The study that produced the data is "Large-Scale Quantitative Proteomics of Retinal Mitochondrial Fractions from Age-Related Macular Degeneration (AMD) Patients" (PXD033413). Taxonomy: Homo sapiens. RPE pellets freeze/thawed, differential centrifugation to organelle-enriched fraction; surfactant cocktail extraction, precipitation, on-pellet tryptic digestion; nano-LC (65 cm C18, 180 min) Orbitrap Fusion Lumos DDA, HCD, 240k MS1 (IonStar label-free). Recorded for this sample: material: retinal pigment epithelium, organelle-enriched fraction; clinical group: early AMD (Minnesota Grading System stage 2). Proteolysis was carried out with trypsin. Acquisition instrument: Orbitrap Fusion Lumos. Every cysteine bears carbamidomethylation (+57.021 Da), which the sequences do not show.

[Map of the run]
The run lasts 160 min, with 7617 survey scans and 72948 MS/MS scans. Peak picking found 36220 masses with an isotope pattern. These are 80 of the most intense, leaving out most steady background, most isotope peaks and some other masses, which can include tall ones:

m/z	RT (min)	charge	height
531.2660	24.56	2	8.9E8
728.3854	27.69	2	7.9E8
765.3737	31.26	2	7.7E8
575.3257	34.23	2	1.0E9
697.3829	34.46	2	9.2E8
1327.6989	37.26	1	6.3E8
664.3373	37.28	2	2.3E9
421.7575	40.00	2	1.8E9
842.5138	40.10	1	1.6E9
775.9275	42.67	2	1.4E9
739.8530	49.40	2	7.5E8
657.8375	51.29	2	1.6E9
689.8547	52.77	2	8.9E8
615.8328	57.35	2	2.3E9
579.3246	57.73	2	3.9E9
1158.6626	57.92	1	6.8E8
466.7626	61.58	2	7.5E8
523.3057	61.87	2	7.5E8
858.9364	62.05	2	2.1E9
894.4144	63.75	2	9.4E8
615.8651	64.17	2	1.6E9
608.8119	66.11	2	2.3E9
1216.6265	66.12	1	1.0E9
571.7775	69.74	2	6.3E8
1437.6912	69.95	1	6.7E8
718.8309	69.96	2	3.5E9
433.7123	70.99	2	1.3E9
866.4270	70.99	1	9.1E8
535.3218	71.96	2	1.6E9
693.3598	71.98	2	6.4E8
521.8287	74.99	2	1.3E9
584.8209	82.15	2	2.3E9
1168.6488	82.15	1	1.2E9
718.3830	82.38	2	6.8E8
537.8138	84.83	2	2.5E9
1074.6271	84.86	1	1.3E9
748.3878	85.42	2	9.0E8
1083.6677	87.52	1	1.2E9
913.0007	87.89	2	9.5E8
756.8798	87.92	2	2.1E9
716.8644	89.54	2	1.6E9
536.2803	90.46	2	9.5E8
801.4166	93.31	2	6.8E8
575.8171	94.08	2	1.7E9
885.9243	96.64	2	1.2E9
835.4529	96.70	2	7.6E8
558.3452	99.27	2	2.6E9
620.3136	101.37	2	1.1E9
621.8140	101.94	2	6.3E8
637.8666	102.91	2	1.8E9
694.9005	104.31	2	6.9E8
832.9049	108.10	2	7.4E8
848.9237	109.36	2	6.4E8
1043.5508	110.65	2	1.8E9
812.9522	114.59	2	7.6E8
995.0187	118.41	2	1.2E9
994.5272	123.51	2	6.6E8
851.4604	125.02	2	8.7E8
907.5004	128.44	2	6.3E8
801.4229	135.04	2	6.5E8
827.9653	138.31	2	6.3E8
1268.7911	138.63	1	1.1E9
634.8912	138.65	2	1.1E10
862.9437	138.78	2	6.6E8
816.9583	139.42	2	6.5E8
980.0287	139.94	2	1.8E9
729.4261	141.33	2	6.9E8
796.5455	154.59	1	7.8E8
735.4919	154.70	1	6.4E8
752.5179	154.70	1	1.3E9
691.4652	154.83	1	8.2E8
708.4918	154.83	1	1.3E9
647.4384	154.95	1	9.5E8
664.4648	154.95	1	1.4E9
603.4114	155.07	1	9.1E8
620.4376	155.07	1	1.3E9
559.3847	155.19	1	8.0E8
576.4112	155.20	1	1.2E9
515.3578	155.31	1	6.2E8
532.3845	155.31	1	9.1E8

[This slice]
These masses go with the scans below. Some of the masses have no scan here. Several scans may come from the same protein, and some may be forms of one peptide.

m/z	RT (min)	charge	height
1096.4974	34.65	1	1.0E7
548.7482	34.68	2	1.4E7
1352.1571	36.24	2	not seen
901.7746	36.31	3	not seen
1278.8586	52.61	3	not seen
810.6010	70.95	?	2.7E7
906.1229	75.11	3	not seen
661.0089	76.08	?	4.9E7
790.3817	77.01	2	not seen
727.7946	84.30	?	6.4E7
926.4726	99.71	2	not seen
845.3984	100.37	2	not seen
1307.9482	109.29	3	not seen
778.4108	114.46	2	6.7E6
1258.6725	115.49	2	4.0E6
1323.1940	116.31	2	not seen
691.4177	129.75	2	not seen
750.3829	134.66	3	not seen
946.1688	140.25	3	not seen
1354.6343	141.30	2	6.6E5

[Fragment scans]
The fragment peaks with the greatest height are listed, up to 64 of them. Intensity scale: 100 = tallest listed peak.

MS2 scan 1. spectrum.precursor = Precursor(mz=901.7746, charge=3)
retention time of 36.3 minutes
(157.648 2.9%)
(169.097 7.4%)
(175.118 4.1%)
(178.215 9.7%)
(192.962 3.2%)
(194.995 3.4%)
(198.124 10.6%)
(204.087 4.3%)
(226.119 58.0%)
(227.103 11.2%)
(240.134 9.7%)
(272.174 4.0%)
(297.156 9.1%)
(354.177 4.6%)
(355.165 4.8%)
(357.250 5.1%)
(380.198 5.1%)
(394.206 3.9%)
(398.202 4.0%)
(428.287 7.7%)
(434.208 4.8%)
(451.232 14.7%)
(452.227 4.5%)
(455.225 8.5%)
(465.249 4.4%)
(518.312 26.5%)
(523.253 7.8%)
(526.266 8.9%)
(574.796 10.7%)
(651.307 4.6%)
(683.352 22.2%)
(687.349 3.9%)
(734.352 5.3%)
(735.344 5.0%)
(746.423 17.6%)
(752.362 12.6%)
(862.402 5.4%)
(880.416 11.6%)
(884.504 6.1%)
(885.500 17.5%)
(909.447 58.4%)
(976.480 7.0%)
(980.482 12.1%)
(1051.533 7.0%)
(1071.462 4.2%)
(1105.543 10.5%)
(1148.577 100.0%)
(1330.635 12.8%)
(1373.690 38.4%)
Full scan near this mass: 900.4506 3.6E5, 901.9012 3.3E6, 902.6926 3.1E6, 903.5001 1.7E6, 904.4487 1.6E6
Peak annotations:
m/z 175.118: y1
m/z 272.174: y2
m/z 683.352: y6
m/z 909.447: y8
m/z 455.225: y8^2
m/z 980.482: y9
m/z 1051.533: y10
m/z 526.266: y10^2
m/z 1148.577: y11
m/z 574.796: y11^2
m/z 1373.690: y13
m/z 687.349: y13^2
m/z 976.480: y18^2
m/z 226.119: b3
m/z 355.165: b4
m/z 523.253: b6
m/z 651.307: b7
m/z 752.362: b8
m/z 880.416: b9
m/z 1105.543: b11
m/z 1330.635: b13
m/z 434.208: b5-18
m/z 734.352: b8-18
m/z 735.344: b8-17
m/z 862.402: b9-18
m/z 198.124: a3
m/z 169.097: int(AP)
m/z 227.103: int(PE)
m/z 240.134: int(PAA)
m/z 297.156: int(PAQ)
m/z 354.177: int(QPQ)
m/z 451.232: int(QPQP)
m/z 465.249: int(PQPAA)
Best candidate: GAPEPAQTQPQPQPQPAAPEGPEQPR (confident, 99%)

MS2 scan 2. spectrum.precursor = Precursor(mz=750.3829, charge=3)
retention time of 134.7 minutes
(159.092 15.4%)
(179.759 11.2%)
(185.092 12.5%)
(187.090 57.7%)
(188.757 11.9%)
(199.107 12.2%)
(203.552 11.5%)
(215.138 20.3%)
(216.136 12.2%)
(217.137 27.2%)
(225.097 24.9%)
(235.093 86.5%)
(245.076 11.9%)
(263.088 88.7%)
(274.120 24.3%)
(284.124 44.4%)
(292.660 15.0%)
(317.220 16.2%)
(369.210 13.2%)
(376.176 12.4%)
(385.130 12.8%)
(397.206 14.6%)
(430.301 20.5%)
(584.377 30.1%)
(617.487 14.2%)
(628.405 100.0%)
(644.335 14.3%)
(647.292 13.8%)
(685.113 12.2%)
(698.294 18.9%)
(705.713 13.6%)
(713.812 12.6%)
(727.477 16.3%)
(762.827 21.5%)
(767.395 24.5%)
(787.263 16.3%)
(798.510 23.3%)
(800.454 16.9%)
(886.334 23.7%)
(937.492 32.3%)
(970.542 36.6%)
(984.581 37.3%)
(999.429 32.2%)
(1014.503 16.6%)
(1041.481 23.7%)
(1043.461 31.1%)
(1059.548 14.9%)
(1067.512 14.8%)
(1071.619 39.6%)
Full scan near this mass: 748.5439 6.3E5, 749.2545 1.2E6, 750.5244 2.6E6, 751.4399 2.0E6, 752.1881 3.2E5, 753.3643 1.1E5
Peak annotations:
m/z 317.220: y3
m/z 430.301: y4
m/z 628.405: y6
m/z 727.477: y7
m/z 798.510: y8
m/z 984.581: y9
m/z 1071.619: y10
m/z 937.492: y17^2
m/z 1059.548: y19^2
m/z 263.088: b2
m/z 376.176: b3
m/z 1041.481: b9
m/z 245.076: b2-18
m/z 235.093: a2
m/z 199.107: int(PT)
m/z 215.138: int(IT)
m/z 225.097: int(HS)
m/z 274.120: int(SW)
m/z 159.092: imm W
Best candidate: MMITSQDVLHSWAVPTLGLK plus a sodium ion in place of a proton (+21.982 Da), site not determined (fairly confident, 90%)

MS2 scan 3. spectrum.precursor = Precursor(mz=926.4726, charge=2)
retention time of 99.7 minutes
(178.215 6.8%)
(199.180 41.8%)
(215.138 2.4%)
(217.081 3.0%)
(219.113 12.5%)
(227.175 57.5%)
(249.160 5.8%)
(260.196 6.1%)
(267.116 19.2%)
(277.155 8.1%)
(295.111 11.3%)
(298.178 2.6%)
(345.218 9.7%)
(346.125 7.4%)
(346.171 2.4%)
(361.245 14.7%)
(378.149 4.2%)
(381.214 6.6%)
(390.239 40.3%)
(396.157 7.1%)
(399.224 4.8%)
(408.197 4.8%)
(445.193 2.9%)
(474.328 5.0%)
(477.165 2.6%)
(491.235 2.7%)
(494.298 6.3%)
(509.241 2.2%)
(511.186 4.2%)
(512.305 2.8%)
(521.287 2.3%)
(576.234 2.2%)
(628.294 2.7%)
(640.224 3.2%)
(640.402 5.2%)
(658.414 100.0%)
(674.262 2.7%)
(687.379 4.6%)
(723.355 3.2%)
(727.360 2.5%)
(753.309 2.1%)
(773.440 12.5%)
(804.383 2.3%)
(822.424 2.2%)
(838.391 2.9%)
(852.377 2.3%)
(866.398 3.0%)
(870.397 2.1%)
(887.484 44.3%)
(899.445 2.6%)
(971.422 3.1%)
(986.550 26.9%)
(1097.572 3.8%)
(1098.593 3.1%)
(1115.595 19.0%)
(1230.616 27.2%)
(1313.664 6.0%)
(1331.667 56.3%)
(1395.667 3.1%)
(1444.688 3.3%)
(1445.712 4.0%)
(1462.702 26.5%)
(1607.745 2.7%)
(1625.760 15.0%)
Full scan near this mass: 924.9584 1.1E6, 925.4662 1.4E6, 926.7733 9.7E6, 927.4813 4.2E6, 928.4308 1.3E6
Peak annotations:
m/z 260.196: y2
m/z 361.245: y3
m/z 474.328: y4
m/z 658.414: y6
m/z 773.440: y7
m/z 887.484: y8
m/z 986.550: y9
m/z 1115.595: y10
m/z 1230.616: y11
m/z 1331.667: y12
m/z 1462.702: y13
m/z 1625.760: y14
m/z 227.175: b2
m/z 390.239: b3
m/z 866.398: b7
m/z 640.402: y6-18
m/z 1313.664: y12-18
m/z 1444.688: y13-18
m/z 804.383: y14-18^2
m/z 199.180: a2
m/z 215.138: int(LT)
m/z 217.081: int(TD)
m/z 249.160: int(LY-28)
m/z 267.116: int(YM-28)
m/z 277.155: int(LY)
m/z 295.111: int(YM)
m/z 298.178: int(PSL)
m/z 346.125: int(TDE)
m/z 378.149: int(YMT-18)
m/z 396.157: int(YMT)
m/z 399.224: int(PSLT)
m/z 408.197: int(LYM)
m/z 445.193: int(TDEV)
m/z 477.165: int(MTDE)
m/z 509.241: int(LYMT)
m/z 511.186: int(YMTD)
m/z 512.305: int(PSLTI)
Best candidate: ILYMTDEVNDPSLTIK (confident, 99%)

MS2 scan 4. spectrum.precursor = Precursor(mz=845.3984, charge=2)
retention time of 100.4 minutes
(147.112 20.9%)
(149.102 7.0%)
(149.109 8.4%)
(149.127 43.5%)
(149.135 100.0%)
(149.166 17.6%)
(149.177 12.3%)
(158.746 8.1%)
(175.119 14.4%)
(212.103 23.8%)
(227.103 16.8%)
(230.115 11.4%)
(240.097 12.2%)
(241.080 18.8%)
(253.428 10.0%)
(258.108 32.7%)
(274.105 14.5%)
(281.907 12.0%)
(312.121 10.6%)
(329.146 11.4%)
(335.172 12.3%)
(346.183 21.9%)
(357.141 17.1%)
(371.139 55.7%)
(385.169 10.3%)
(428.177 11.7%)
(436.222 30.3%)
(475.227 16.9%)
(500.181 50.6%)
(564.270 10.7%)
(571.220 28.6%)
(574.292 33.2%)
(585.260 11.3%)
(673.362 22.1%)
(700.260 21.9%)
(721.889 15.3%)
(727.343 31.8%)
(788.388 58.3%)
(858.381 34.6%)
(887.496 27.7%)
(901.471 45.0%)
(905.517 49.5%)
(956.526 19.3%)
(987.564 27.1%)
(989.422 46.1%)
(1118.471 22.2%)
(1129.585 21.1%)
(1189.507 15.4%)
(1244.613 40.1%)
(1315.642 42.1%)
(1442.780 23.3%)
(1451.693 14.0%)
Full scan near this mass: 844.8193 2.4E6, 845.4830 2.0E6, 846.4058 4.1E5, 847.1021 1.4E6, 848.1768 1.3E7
Peak annotations:
m/z 175.119: y1
m/z 346.183: y3
m/z 475.227: y4
m/z 574.292: y5
m/z 673.362: y6
m/z 788.388: y7
m/z 901.471: y8
m/z 1129.585: y10
m/z 1244.613: y11
m/z 1315.642: y12
m/z 274.105: b3
m/z 357.141: b4-18
m/z 428.177: b5-18
Best candidate: SDATADDLIDVVEGNR (confident, 99%)

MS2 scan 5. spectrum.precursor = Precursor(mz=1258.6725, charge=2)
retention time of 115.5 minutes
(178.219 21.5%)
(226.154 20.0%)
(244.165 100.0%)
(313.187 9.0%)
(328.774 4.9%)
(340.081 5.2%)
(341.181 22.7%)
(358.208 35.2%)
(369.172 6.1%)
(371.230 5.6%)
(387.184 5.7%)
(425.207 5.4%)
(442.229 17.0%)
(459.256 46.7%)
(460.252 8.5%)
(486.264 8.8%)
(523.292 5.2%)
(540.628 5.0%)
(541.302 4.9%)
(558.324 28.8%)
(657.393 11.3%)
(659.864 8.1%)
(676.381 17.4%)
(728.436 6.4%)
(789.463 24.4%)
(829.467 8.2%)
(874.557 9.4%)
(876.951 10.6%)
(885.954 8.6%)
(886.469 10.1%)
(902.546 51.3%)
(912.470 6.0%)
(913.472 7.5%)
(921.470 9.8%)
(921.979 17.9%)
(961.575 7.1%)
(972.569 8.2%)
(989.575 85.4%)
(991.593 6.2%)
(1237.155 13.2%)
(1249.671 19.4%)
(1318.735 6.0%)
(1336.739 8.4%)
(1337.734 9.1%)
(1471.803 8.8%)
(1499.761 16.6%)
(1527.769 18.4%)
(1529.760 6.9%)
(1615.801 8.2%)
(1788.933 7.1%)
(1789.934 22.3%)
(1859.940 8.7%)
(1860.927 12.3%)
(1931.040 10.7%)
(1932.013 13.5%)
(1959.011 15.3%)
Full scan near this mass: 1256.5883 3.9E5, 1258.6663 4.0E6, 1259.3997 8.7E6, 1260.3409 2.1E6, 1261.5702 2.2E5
Peak annotations:
m/z 244.165: y2
m/z 358.208: y3
m/z 459.256: y4
m/z 558.324: y5
m/z 657.393: y6
m/z 728.436: y7
m/z 829.467: y8
m/z 1527.769: y14
m/z 676.381: b6
m/z 789.463: b7
m/z 902.546: b8
m/z 989.575: b9
m/z 1249.671: b11
m/z 1336.739: b12
m/z 1499.761: b13
m/z 1788.933: b16
m/z 1859.940: b17
m/z 1959.011: b18
m/z 226.154: y2-18
m/z 341.181: y3-17
m/z 442.229: y4-17
m/z 541.302: y5-17
m/z 912.470: y17-17^2
m/z 972.569: b9-17
m/z 1318.735: b12-18
m/z 659.864: b12-18^2
m/z 885.954: b16-18^2
m/z 921.470: b17-18^2
m/z 921.979: b17-17^2
m/z 961.575: a9
m/z 371.230: int(TAVV)
m/z 1337.734: b12 isotope
Best candidate: RYTIAALLSPYSYSTTAVVTNPK (confident, 99%)

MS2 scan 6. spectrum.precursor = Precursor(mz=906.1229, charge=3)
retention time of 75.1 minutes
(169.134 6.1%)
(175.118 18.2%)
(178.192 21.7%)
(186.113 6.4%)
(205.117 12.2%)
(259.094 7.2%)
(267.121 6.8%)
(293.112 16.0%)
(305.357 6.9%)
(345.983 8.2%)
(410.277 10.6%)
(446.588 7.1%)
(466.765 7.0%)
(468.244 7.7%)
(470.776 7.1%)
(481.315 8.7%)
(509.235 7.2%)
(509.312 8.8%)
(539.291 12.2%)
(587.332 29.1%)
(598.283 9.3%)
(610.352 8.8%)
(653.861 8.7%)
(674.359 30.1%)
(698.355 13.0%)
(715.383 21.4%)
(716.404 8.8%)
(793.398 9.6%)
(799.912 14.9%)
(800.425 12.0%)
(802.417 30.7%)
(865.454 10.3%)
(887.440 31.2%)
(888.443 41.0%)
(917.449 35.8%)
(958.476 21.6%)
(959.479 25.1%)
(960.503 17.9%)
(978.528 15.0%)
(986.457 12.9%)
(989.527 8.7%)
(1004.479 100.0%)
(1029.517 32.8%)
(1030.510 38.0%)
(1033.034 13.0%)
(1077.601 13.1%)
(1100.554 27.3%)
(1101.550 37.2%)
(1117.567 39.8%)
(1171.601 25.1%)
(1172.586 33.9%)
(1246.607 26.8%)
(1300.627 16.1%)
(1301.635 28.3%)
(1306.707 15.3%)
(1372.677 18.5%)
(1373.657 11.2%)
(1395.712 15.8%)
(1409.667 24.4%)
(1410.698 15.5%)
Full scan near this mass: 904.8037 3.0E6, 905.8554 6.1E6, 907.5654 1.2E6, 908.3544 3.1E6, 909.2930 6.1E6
Peak annotations: none made
Best candidate: no confident match

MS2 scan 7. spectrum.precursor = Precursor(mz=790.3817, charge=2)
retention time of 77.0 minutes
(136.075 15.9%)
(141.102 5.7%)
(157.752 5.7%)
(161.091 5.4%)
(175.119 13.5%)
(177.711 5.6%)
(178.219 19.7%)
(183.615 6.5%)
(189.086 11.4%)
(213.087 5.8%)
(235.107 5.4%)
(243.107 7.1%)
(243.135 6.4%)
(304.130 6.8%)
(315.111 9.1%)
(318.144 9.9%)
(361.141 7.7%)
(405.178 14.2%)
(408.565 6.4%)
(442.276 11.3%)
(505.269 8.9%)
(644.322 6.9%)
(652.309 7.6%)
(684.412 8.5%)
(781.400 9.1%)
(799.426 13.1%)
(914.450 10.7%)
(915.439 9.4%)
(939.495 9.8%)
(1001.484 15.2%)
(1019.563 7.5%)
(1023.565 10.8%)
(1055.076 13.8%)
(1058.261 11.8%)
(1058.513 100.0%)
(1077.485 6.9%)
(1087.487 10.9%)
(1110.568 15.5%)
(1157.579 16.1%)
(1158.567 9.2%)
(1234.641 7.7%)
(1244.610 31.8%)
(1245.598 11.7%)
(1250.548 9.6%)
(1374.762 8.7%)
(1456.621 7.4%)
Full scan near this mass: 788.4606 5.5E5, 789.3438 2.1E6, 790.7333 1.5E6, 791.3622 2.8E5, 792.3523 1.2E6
Peak annotations:
m/z 175.119: y1
m/z 442.276: y4
m/z 684.412: y6
m/z 799.426: y7
m/z 914.450: y8
m/z 1001.484: y9
m/z 1058.513: y10
m/z 1157.579: y11
m/z 1244.610: y12
m/z 189.086: b2
m/z 318.144: b3-18
m/z 405.178: b4-18
m/z 161.091: a2
m/z 235.107: int(SF)
m/z 243.135: int(EL)
Best candidate: TSFSVGSDDELGPIR (confident, 99%)

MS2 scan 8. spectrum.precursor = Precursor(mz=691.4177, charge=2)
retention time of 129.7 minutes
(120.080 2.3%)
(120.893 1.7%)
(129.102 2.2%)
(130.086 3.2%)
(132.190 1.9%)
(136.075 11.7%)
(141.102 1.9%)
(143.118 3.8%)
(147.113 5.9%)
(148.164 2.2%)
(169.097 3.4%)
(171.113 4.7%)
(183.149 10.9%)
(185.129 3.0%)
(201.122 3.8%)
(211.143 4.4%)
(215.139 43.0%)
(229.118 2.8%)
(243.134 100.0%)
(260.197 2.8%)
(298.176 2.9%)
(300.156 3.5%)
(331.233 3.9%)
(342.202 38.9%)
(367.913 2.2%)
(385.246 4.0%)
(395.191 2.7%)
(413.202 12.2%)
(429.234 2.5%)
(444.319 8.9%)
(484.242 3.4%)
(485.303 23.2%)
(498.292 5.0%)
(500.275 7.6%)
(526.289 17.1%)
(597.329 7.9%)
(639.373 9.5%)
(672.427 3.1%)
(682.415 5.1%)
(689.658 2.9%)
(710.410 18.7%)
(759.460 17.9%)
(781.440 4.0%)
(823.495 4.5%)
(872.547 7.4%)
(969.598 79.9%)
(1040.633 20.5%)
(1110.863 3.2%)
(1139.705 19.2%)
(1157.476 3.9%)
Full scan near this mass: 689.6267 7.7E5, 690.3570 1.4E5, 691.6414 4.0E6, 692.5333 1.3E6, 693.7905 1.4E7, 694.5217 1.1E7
Peak annotations:
m/z 147.113: y1
m/z 260.197: y2
m/z 331.233: y3
m/z 444.319: y4
m/z 672.427: y6
m/z 759.460: y7
m/z 872.547: y8
m/z 969.598: y9
m/z 485.303: y9^2
m/z 1040.633: y10
m/z 1139.705: y11
m/z 243.134: b2
m/z 342.202: b3
m/z 710.410: b7
m/z 129.102: y1-18
m/z 130.086: y1-17
m/z 215.139: a2
m/z 682.415: prec-18^2
m/z 141.102: int(AP-28)
m/z 143.118: int(VA-28)
m/z 169.097: int(AP)
m/z 171.113: int(VA)
m/z 183.149: int(PI-28)
m/z 185.129: int(IA)
m/z 201.122: int(IS)
m/z 211.143: int(PI)
m/z 229.118: int(EV)
m/z 298.176: int(PIS)
m/z 300.156: int(EVA)
m/z 413.202: int(PISD)
m/z 429.234: int(ISDI)
m/z 526.289: int(PISDI)
m/z 639.373: int(PISDII)
Best candidate: LEVAPISDIIAIK (confident, 99%)

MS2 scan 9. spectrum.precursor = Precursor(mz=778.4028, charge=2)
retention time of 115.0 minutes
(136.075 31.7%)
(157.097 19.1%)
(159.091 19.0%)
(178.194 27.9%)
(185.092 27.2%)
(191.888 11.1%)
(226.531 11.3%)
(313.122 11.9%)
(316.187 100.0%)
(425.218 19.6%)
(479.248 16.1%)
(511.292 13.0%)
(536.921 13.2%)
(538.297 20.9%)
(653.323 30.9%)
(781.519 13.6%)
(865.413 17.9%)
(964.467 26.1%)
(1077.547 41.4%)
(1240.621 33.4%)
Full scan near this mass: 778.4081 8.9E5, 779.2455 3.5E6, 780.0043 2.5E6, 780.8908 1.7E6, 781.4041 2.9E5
Peak annotations:
m/z 316.187: y3
m/z 479.248: y4
m/z 425.218: b4
m/z 538.297: b5
m/z 653.323: b6
m/z 865.413: b8
m/z 964.467: b9
m/z 1077.547: b10
m/z 1240.621: b11
m/z 157.097: int(PS-28)
m/z 185.092: int(PS)
m/z 136.075: imm Y
Best candidate: SLSHIDPDVLYPSL (confident, 99%)

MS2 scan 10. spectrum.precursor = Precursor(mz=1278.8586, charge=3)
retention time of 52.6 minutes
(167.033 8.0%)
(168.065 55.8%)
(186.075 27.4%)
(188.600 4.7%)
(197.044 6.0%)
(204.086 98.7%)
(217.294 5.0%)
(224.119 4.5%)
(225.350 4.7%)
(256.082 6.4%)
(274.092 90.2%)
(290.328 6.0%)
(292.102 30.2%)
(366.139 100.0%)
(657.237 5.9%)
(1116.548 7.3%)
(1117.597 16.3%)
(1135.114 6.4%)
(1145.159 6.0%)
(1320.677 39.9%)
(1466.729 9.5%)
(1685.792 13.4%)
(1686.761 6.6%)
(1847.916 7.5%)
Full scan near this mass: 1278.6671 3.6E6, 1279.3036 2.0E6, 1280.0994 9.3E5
Peak annotations:
m/z 188.600: y3^2
m/z 224.119: y4^2
m/z 168.065: ox HexNAc-2H2O
m/z 186.075: ox HexNAc-H2O
m/z 204.086: ox HexNAc
m/z 274.092: ox NeuAc-H2O
m/z 292.102: ox NeuAc
m/z 366.139: ox HexHexNAc
m/z 657.237: ox HexHexNAcNeuAc
m/z 1117.597: Y1
m/z 1320.677: Y2
m/z 1466.729: Y2+Fuc
Best candidate: ASVIPASNR with an N-glycan of about 2920 Da, composition not settled (fairly confident, 90%)

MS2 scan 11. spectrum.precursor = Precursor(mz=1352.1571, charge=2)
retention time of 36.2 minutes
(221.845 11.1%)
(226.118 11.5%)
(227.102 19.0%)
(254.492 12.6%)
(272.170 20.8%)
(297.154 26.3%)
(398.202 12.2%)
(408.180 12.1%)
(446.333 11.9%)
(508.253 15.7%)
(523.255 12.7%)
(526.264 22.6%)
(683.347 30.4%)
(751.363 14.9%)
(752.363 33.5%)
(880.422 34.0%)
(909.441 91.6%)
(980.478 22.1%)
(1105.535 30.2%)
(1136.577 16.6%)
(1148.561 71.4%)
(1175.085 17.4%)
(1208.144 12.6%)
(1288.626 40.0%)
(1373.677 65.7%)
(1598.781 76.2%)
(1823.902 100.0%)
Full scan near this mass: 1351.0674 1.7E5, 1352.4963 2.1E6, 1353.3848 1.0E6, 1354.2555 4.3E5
Same neutral mass as scan 1, at another charge and at about the same time. The peaks in common include scan 1's b9, b11, y2, y6, y8, y9, y11 and y13.
Peak annotations:
m/z 272.170: y2
m/z 683.347: y6
m/z 909.441: y8
m/z 980.478: y9
m/z 1148.561: y11
m/z 1373.677: y13
m/z 751.363: y14^2
m/z 1598.781: y15
m/z 1823.902: y17
m/z 1175.085: y22^2
m/z 226.118: b3
m/z 523.255: b6
m/z 752.363: b8
m/z 880.422: b9
m/z 1105.535: b11
m/z 227.102: int(PE)
m/z 297.154: int(PAQ)
m/z 398.202: int(PAQT)
m/z 526.264: int(PAQTQ)
Best candidate: GAPEPAQTQPQPQPQPAAPEGPEQPR (confident, 99%)

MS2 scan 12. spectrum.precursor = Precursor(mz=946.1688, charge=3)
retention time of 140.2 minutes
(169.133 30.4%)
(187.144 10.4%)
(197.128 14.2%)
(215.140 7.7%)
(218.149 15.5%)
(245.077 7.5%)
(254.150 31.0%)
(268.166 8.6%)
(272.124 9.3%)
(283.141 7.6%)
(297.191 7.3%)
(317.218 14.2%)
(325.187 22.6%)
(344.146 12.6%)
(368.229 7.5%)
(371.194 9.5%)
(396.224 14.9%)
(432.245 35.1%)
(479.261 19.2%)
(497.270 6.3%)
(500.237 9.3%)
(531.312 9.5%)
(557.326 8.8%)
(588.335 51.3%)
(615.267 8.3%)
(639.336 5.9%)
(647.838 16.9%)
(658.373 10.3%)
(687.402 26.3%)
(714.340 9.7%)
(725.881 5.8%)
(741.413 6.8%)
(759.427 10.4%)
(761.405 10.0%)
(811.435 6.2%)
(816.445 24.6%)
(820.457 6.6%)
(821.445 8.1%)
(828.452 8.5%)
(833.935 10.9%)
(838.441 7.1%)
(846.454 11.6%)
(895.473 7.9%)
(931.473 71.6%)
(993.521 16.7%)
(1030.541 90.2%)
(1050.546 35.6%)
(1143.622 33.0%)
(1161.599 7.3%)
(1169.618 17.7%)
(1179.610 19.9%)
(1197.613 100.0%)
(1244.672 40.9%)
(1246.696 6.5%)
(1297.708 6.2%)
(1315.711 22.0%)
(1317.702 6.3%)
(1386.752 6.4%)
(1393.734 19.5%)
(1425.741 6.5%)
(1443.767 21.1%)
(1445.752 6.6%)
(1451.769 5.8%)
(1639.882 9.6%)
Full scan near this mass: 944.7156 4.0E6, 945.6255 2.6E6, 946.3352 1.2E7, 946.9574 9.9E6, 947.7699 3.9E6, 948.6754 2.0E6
Peak annotations:
m/z 218.149: y2
m/z 317.218: y3
m/z 432.245: y4
m/z 531.312: y5
m/z 588.335: y6
m/z 687.402: y7
m/z 816.445: y8
m/z 931.473: y9
m/z 1030.541: y10
m/z 1143.622: y11
m/z 1244.672: y12
m/z 1315.711: y13
m/z 1386.752: y14
m/z 1443.767: y15
m/z 1639.882: y17
m/z 557.326: b5
m/z 658.373: b6
m/z 759.427: b7
m/z 846.454: b8
m/z 993.521: b9
m/z 497.270: b9^2
m/z 1050.546: b10
m/z 1197.613: b11
m/z 647.838: b12^2
m/z 1393.734: b13
m/z 725.881: b14^2
m/z 761.405: b15^2
m/z 1297.708: y13-18
m/z 811.435: y17-18^2
m/z 741.413: b7-18
m/z 828.452: b8-18
m/z 1179.610: b11-18
m/z 838.441: b17-18^2
m/z 895.473: b18-17^2
m/z 1169.618: a11
m/z 169.133: int(PV-28)
m/z 187.144: int(LT-28)
m/z 197.128: int(PV)
m/z 215.140: int(LT)
m/z 245.077: int(DE)
m/z 254.150: int(PVG)
m/z 272.124: int(GVD)
m/z 325.187: int(PVGA)
m/z 344.146: int(VDE)
m/z 371.194: int(VGVD)
m/z 396.224: int(PVGAA)
Best candidate: KLDSLTTSFGFPVGAATLVDEVGVDVAK (confident, 99%)

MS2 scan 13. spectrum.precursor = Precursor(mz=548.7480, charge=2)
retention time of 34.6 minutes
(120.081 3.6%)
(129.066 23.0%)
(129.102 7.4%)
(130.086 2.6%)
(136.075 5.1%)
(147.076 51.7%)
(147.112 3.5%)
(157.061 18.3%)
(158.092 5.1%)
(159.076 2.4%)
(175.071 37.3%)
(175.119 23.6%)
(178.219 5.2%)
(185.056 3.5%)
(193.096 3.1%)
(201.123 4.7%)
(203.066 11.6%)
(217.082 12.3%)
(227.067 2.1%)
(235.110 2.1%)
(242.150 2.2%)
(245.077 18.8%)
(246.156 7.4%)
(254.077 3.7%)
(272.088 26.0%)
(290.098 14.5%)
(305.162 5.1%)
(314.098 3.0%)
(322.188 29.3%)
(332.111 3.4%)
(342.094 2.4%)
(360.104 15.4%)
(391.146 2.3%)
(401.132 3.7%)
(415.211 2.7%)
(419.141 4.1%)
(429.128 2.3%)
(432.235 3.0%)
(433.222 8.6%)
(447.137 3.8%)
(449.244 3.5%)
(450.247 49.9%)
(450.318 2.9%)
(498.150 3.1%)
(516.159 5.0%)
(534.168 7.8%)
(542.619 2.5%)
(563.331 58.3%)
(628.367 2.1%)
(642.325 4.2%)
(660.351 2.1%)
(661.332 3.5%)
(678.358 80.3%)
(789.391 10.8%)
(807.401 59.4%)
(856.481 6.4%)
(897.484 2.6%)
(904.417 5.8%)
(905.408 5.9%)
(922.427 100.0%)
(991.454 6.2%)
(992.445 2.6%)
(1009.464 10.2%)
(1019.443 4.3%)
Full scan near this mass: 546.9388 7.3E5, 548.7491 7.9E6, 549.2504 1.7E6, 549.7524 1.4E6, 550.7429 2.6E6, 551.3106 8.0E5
Peak annotations:
m/z 175.119: y1
m/z 322.188: y2
m/z 450.247: y3
m/z 563.331: y4
m/z 678.358: y5
m/z 807.401: y6
m/z 922.427: y7
m/z 1009.464: y8
m/z 175.071: b2
m/z 290.098: b3
m/z 419.141: b4
m/z 534.168: b5
m/z 158.092: y1-17
m/z 305.162: y2-17
m/z 432.235: y3-18
m/z 433.222: y3-17
m/z 660.351: y5-18
m/z 661.332: y5-17
m/z 789.391: y6-18
m/z 904.417: y7-18
m/z 905.408: y7-17
m/z 991.454: y8-18
m/z 157.061: b2-18
m/z 272.088: b3-18
m/z 401.132: b4-18
m/z 516.159: b5-18
m/z 147.076: a2
m/z 391.146: a4
m/z 185.056: int(SD-18)
m/z 203.066: int(SD)
m/z 217.082: int(DE-28)
m/z 227.067: int(DE-18)
m/z 242.150: int(IQ)
m/z 245.077: int(DE)
m/z 314.098: int(SDE-18)
m/z 332.111: int(SDE)
m/z 342.094: int(DED-18)
m/z 360.104: int(DED)
m/z 447.137: int(SDED)
m/z 120.081: imm F
Best candidate: SSDEDIQFR (confident, 99%)

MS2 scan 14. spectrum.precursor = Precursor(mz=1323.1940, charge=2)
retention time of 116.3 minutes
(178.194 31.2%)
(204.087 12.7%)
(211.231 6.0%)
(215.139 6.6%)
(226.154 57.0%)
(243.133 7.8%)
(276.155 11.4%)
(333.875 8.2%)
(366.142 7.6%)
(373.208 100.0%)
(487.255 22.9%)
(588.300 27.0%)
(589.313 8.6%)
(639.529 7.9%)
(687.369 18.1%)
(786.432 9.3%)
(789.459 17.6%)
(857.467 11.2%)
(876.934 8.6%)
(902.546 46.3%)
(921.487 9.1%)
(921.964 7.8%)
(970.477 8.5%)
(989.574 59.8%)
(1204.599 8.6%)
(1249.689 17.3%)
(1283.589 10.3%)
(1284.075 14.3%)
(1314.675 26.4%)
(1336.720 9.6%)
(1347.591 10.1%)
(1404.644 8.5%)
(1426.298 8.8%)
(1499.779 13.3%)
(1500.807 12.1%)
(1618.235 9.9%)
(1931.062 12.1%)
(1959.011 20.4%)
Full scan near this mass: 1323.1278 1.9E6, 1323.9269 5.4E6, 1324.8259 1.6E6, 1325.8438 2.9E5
Compared with scan 5, this peptide measures about 129.04 Da heavier. The peaks in common include scan 5's b7, b8, b9, b11, b12, b13 and b18. Shifted by that mass: scan 5's y2 to 373.208 (y3 here), y3 to 487.255 (y4 here), y4 to 588.300 (y5 here), y5 to 687.369 (y6 here), y6 to 786.432 (y7 here).
Peak annotations:
m/z 276.155: y2
m/z 373.208: y3
m/z 487.255: y4
m/z 588.300: y5
m/z 687.369: y6
m/z 786.432: y7
m/z 857.467: y8
m/z 789.459: b7
m/z 902.546: b8
m/z 989.574: b9
m/z 1249.689: b11
m/z 1336.720: b12
m/z 1499.779: b13
m/z 1959.011: b18
m/z 921.964: b17-17^2
m/z 1314.675: prec-17^2
m/z 215.139: int(TI)
m/z 226.154: int(PK)
Best candidate: RYTIAALLSPYSYSTTAVVTNPKE (confident, 99%)

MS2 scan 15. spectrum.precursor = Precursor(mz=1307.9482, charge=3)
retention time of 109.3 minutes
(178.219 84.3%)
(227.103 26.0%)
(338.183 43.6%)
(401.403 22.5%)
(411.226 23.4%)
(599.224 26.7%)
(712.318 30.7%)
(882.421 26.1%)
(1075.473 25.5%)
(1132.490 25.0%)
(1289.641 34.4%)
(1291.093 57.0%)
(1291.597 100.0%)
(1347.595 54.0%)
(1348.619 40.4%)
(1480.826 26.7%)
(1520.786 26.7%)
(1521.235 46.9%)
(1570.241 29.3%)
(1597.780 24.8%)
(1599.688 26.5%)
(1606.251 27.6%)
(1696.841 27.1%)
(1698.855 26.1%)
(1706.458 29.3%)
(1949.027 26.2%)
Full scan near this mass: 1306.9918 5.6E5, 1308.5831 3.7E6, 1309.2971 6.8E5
Peak annotations:
m/z 338.183: y2
m/z 1075.473: y9
m/z 1132.490: y10
m/z 1347.595: y12
m/z 1599.688: y14
m/z 1291.093: y23^2
m/z 1570.241: y29^2
m/z 599.224: b5
m/z 712.318: b6
m/z 882.421: b8
m/z 1521.235: b29^2
m/z 227.103: int(PE)
m/z 411.226: int(PEIA)
m/z 1291.597: y23^2 isotope
Best candidate: EENPEIAVSASTIPEQIQSLSVHDSQGPPNANEDYR (fairly confident, 90%)

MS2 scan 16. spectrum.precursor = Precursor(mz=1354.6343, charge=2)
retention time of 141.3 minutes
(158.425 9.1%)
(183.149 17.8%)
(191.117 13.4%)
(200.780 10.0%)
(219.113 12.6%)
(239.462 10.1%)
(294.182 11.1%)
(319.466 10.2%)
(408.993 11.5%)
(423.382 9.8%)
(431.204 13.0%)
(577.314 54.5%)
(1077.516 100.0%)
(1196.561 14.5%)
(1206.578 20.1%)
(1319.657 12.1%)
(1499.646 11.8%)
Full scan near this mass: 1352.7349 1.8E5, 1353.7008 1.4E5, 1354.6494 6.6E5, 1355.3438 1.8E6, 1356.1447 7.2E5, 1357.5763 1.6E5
Peak annotations:
m/z 294.182: y2
m/z 577.314: y4
m/z 1077.516: y9
m/z 1206.578: y10
m/z 1319.657: y11
m/z 219.113: b2
m/z 191.117: a2
Best candidate: AFVPISGWNGDNMLEPSANMPWFK (fairly confident, 90%)

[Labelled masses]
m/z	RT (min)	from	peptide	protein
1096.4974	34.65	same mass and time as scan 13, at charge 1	SSDEDIQFR	HADHA
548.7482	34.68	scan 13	SSDEDIQFR	HADHA
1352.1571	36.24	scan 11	GAPEPAQTQPQPQPQPAAPEGPEQPR	MMP24OS
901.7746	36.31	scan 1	GAPEPAQTQPQPQPQPAAPEGPEQPR	MMP24OS
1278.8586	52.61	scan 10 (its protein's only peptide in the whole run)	ASVIPASNR plus an N-glycan near 2920 Da; its composition is open	UPP2 (rests on one peptide)
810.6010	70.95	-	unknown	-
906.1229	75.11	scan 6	unknown	-
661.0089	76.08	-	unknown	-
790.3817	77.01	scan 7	TSFSVGSDDELGPIR	ARHGAP35
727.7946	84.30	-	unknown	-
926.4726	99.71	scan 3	ILYMTDEVNDPSLTIK	MT-CO2
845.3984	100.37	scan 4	SDATADDLIDVVEGNR	DRG1
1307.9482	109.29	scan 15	EENPEIAVSASTIPEQIQSLSVHDSQGPPNANEDYR	STK39
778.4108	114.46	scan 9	SLSHIDPDVLYPSL	ALG2
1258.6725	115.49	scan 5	RYTIAALLSPYSYSTTAVVTNPK	TTR
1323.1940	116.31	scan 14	RYTIAALLSPYSYSTTAVVTNPKE	TTR
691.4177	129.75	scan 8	LEVAPISDIIAIK	ETFA
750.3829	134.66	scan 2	MMITSQDVLHSWAVPTLGLK and a sodium ion in place of a proton (+21.982 Da), position not fixed by the fragments	MT-CO2
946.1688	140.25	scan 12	KLDSLTTSFGFPVGAATLVDEVGVDVAK	HADHA
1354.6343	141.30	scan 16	AFVPISGWNGDNMLEPSANMPWFK	EEF1A1 (or a close relative)

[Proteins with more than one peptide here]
- Scans 2 and 3: 2 peptides of Cytochrome c oxidase subunit 2 (MT-CO2, P00403). These scans cover residues 83-98 and 152-171 of its 227 residues.
- Scans 5 and 14: 2 peptides of Transthyretin (TTR, P02766). These scans cover residues 124-147 of its 147 residues.
- Scans 12 and 13: 2 peptides of Trifunctional enzyme subunit alpha, mitochondrial (HADHA, P40939). These scans cover residues 570-597 and 668-676 of its 763 residues.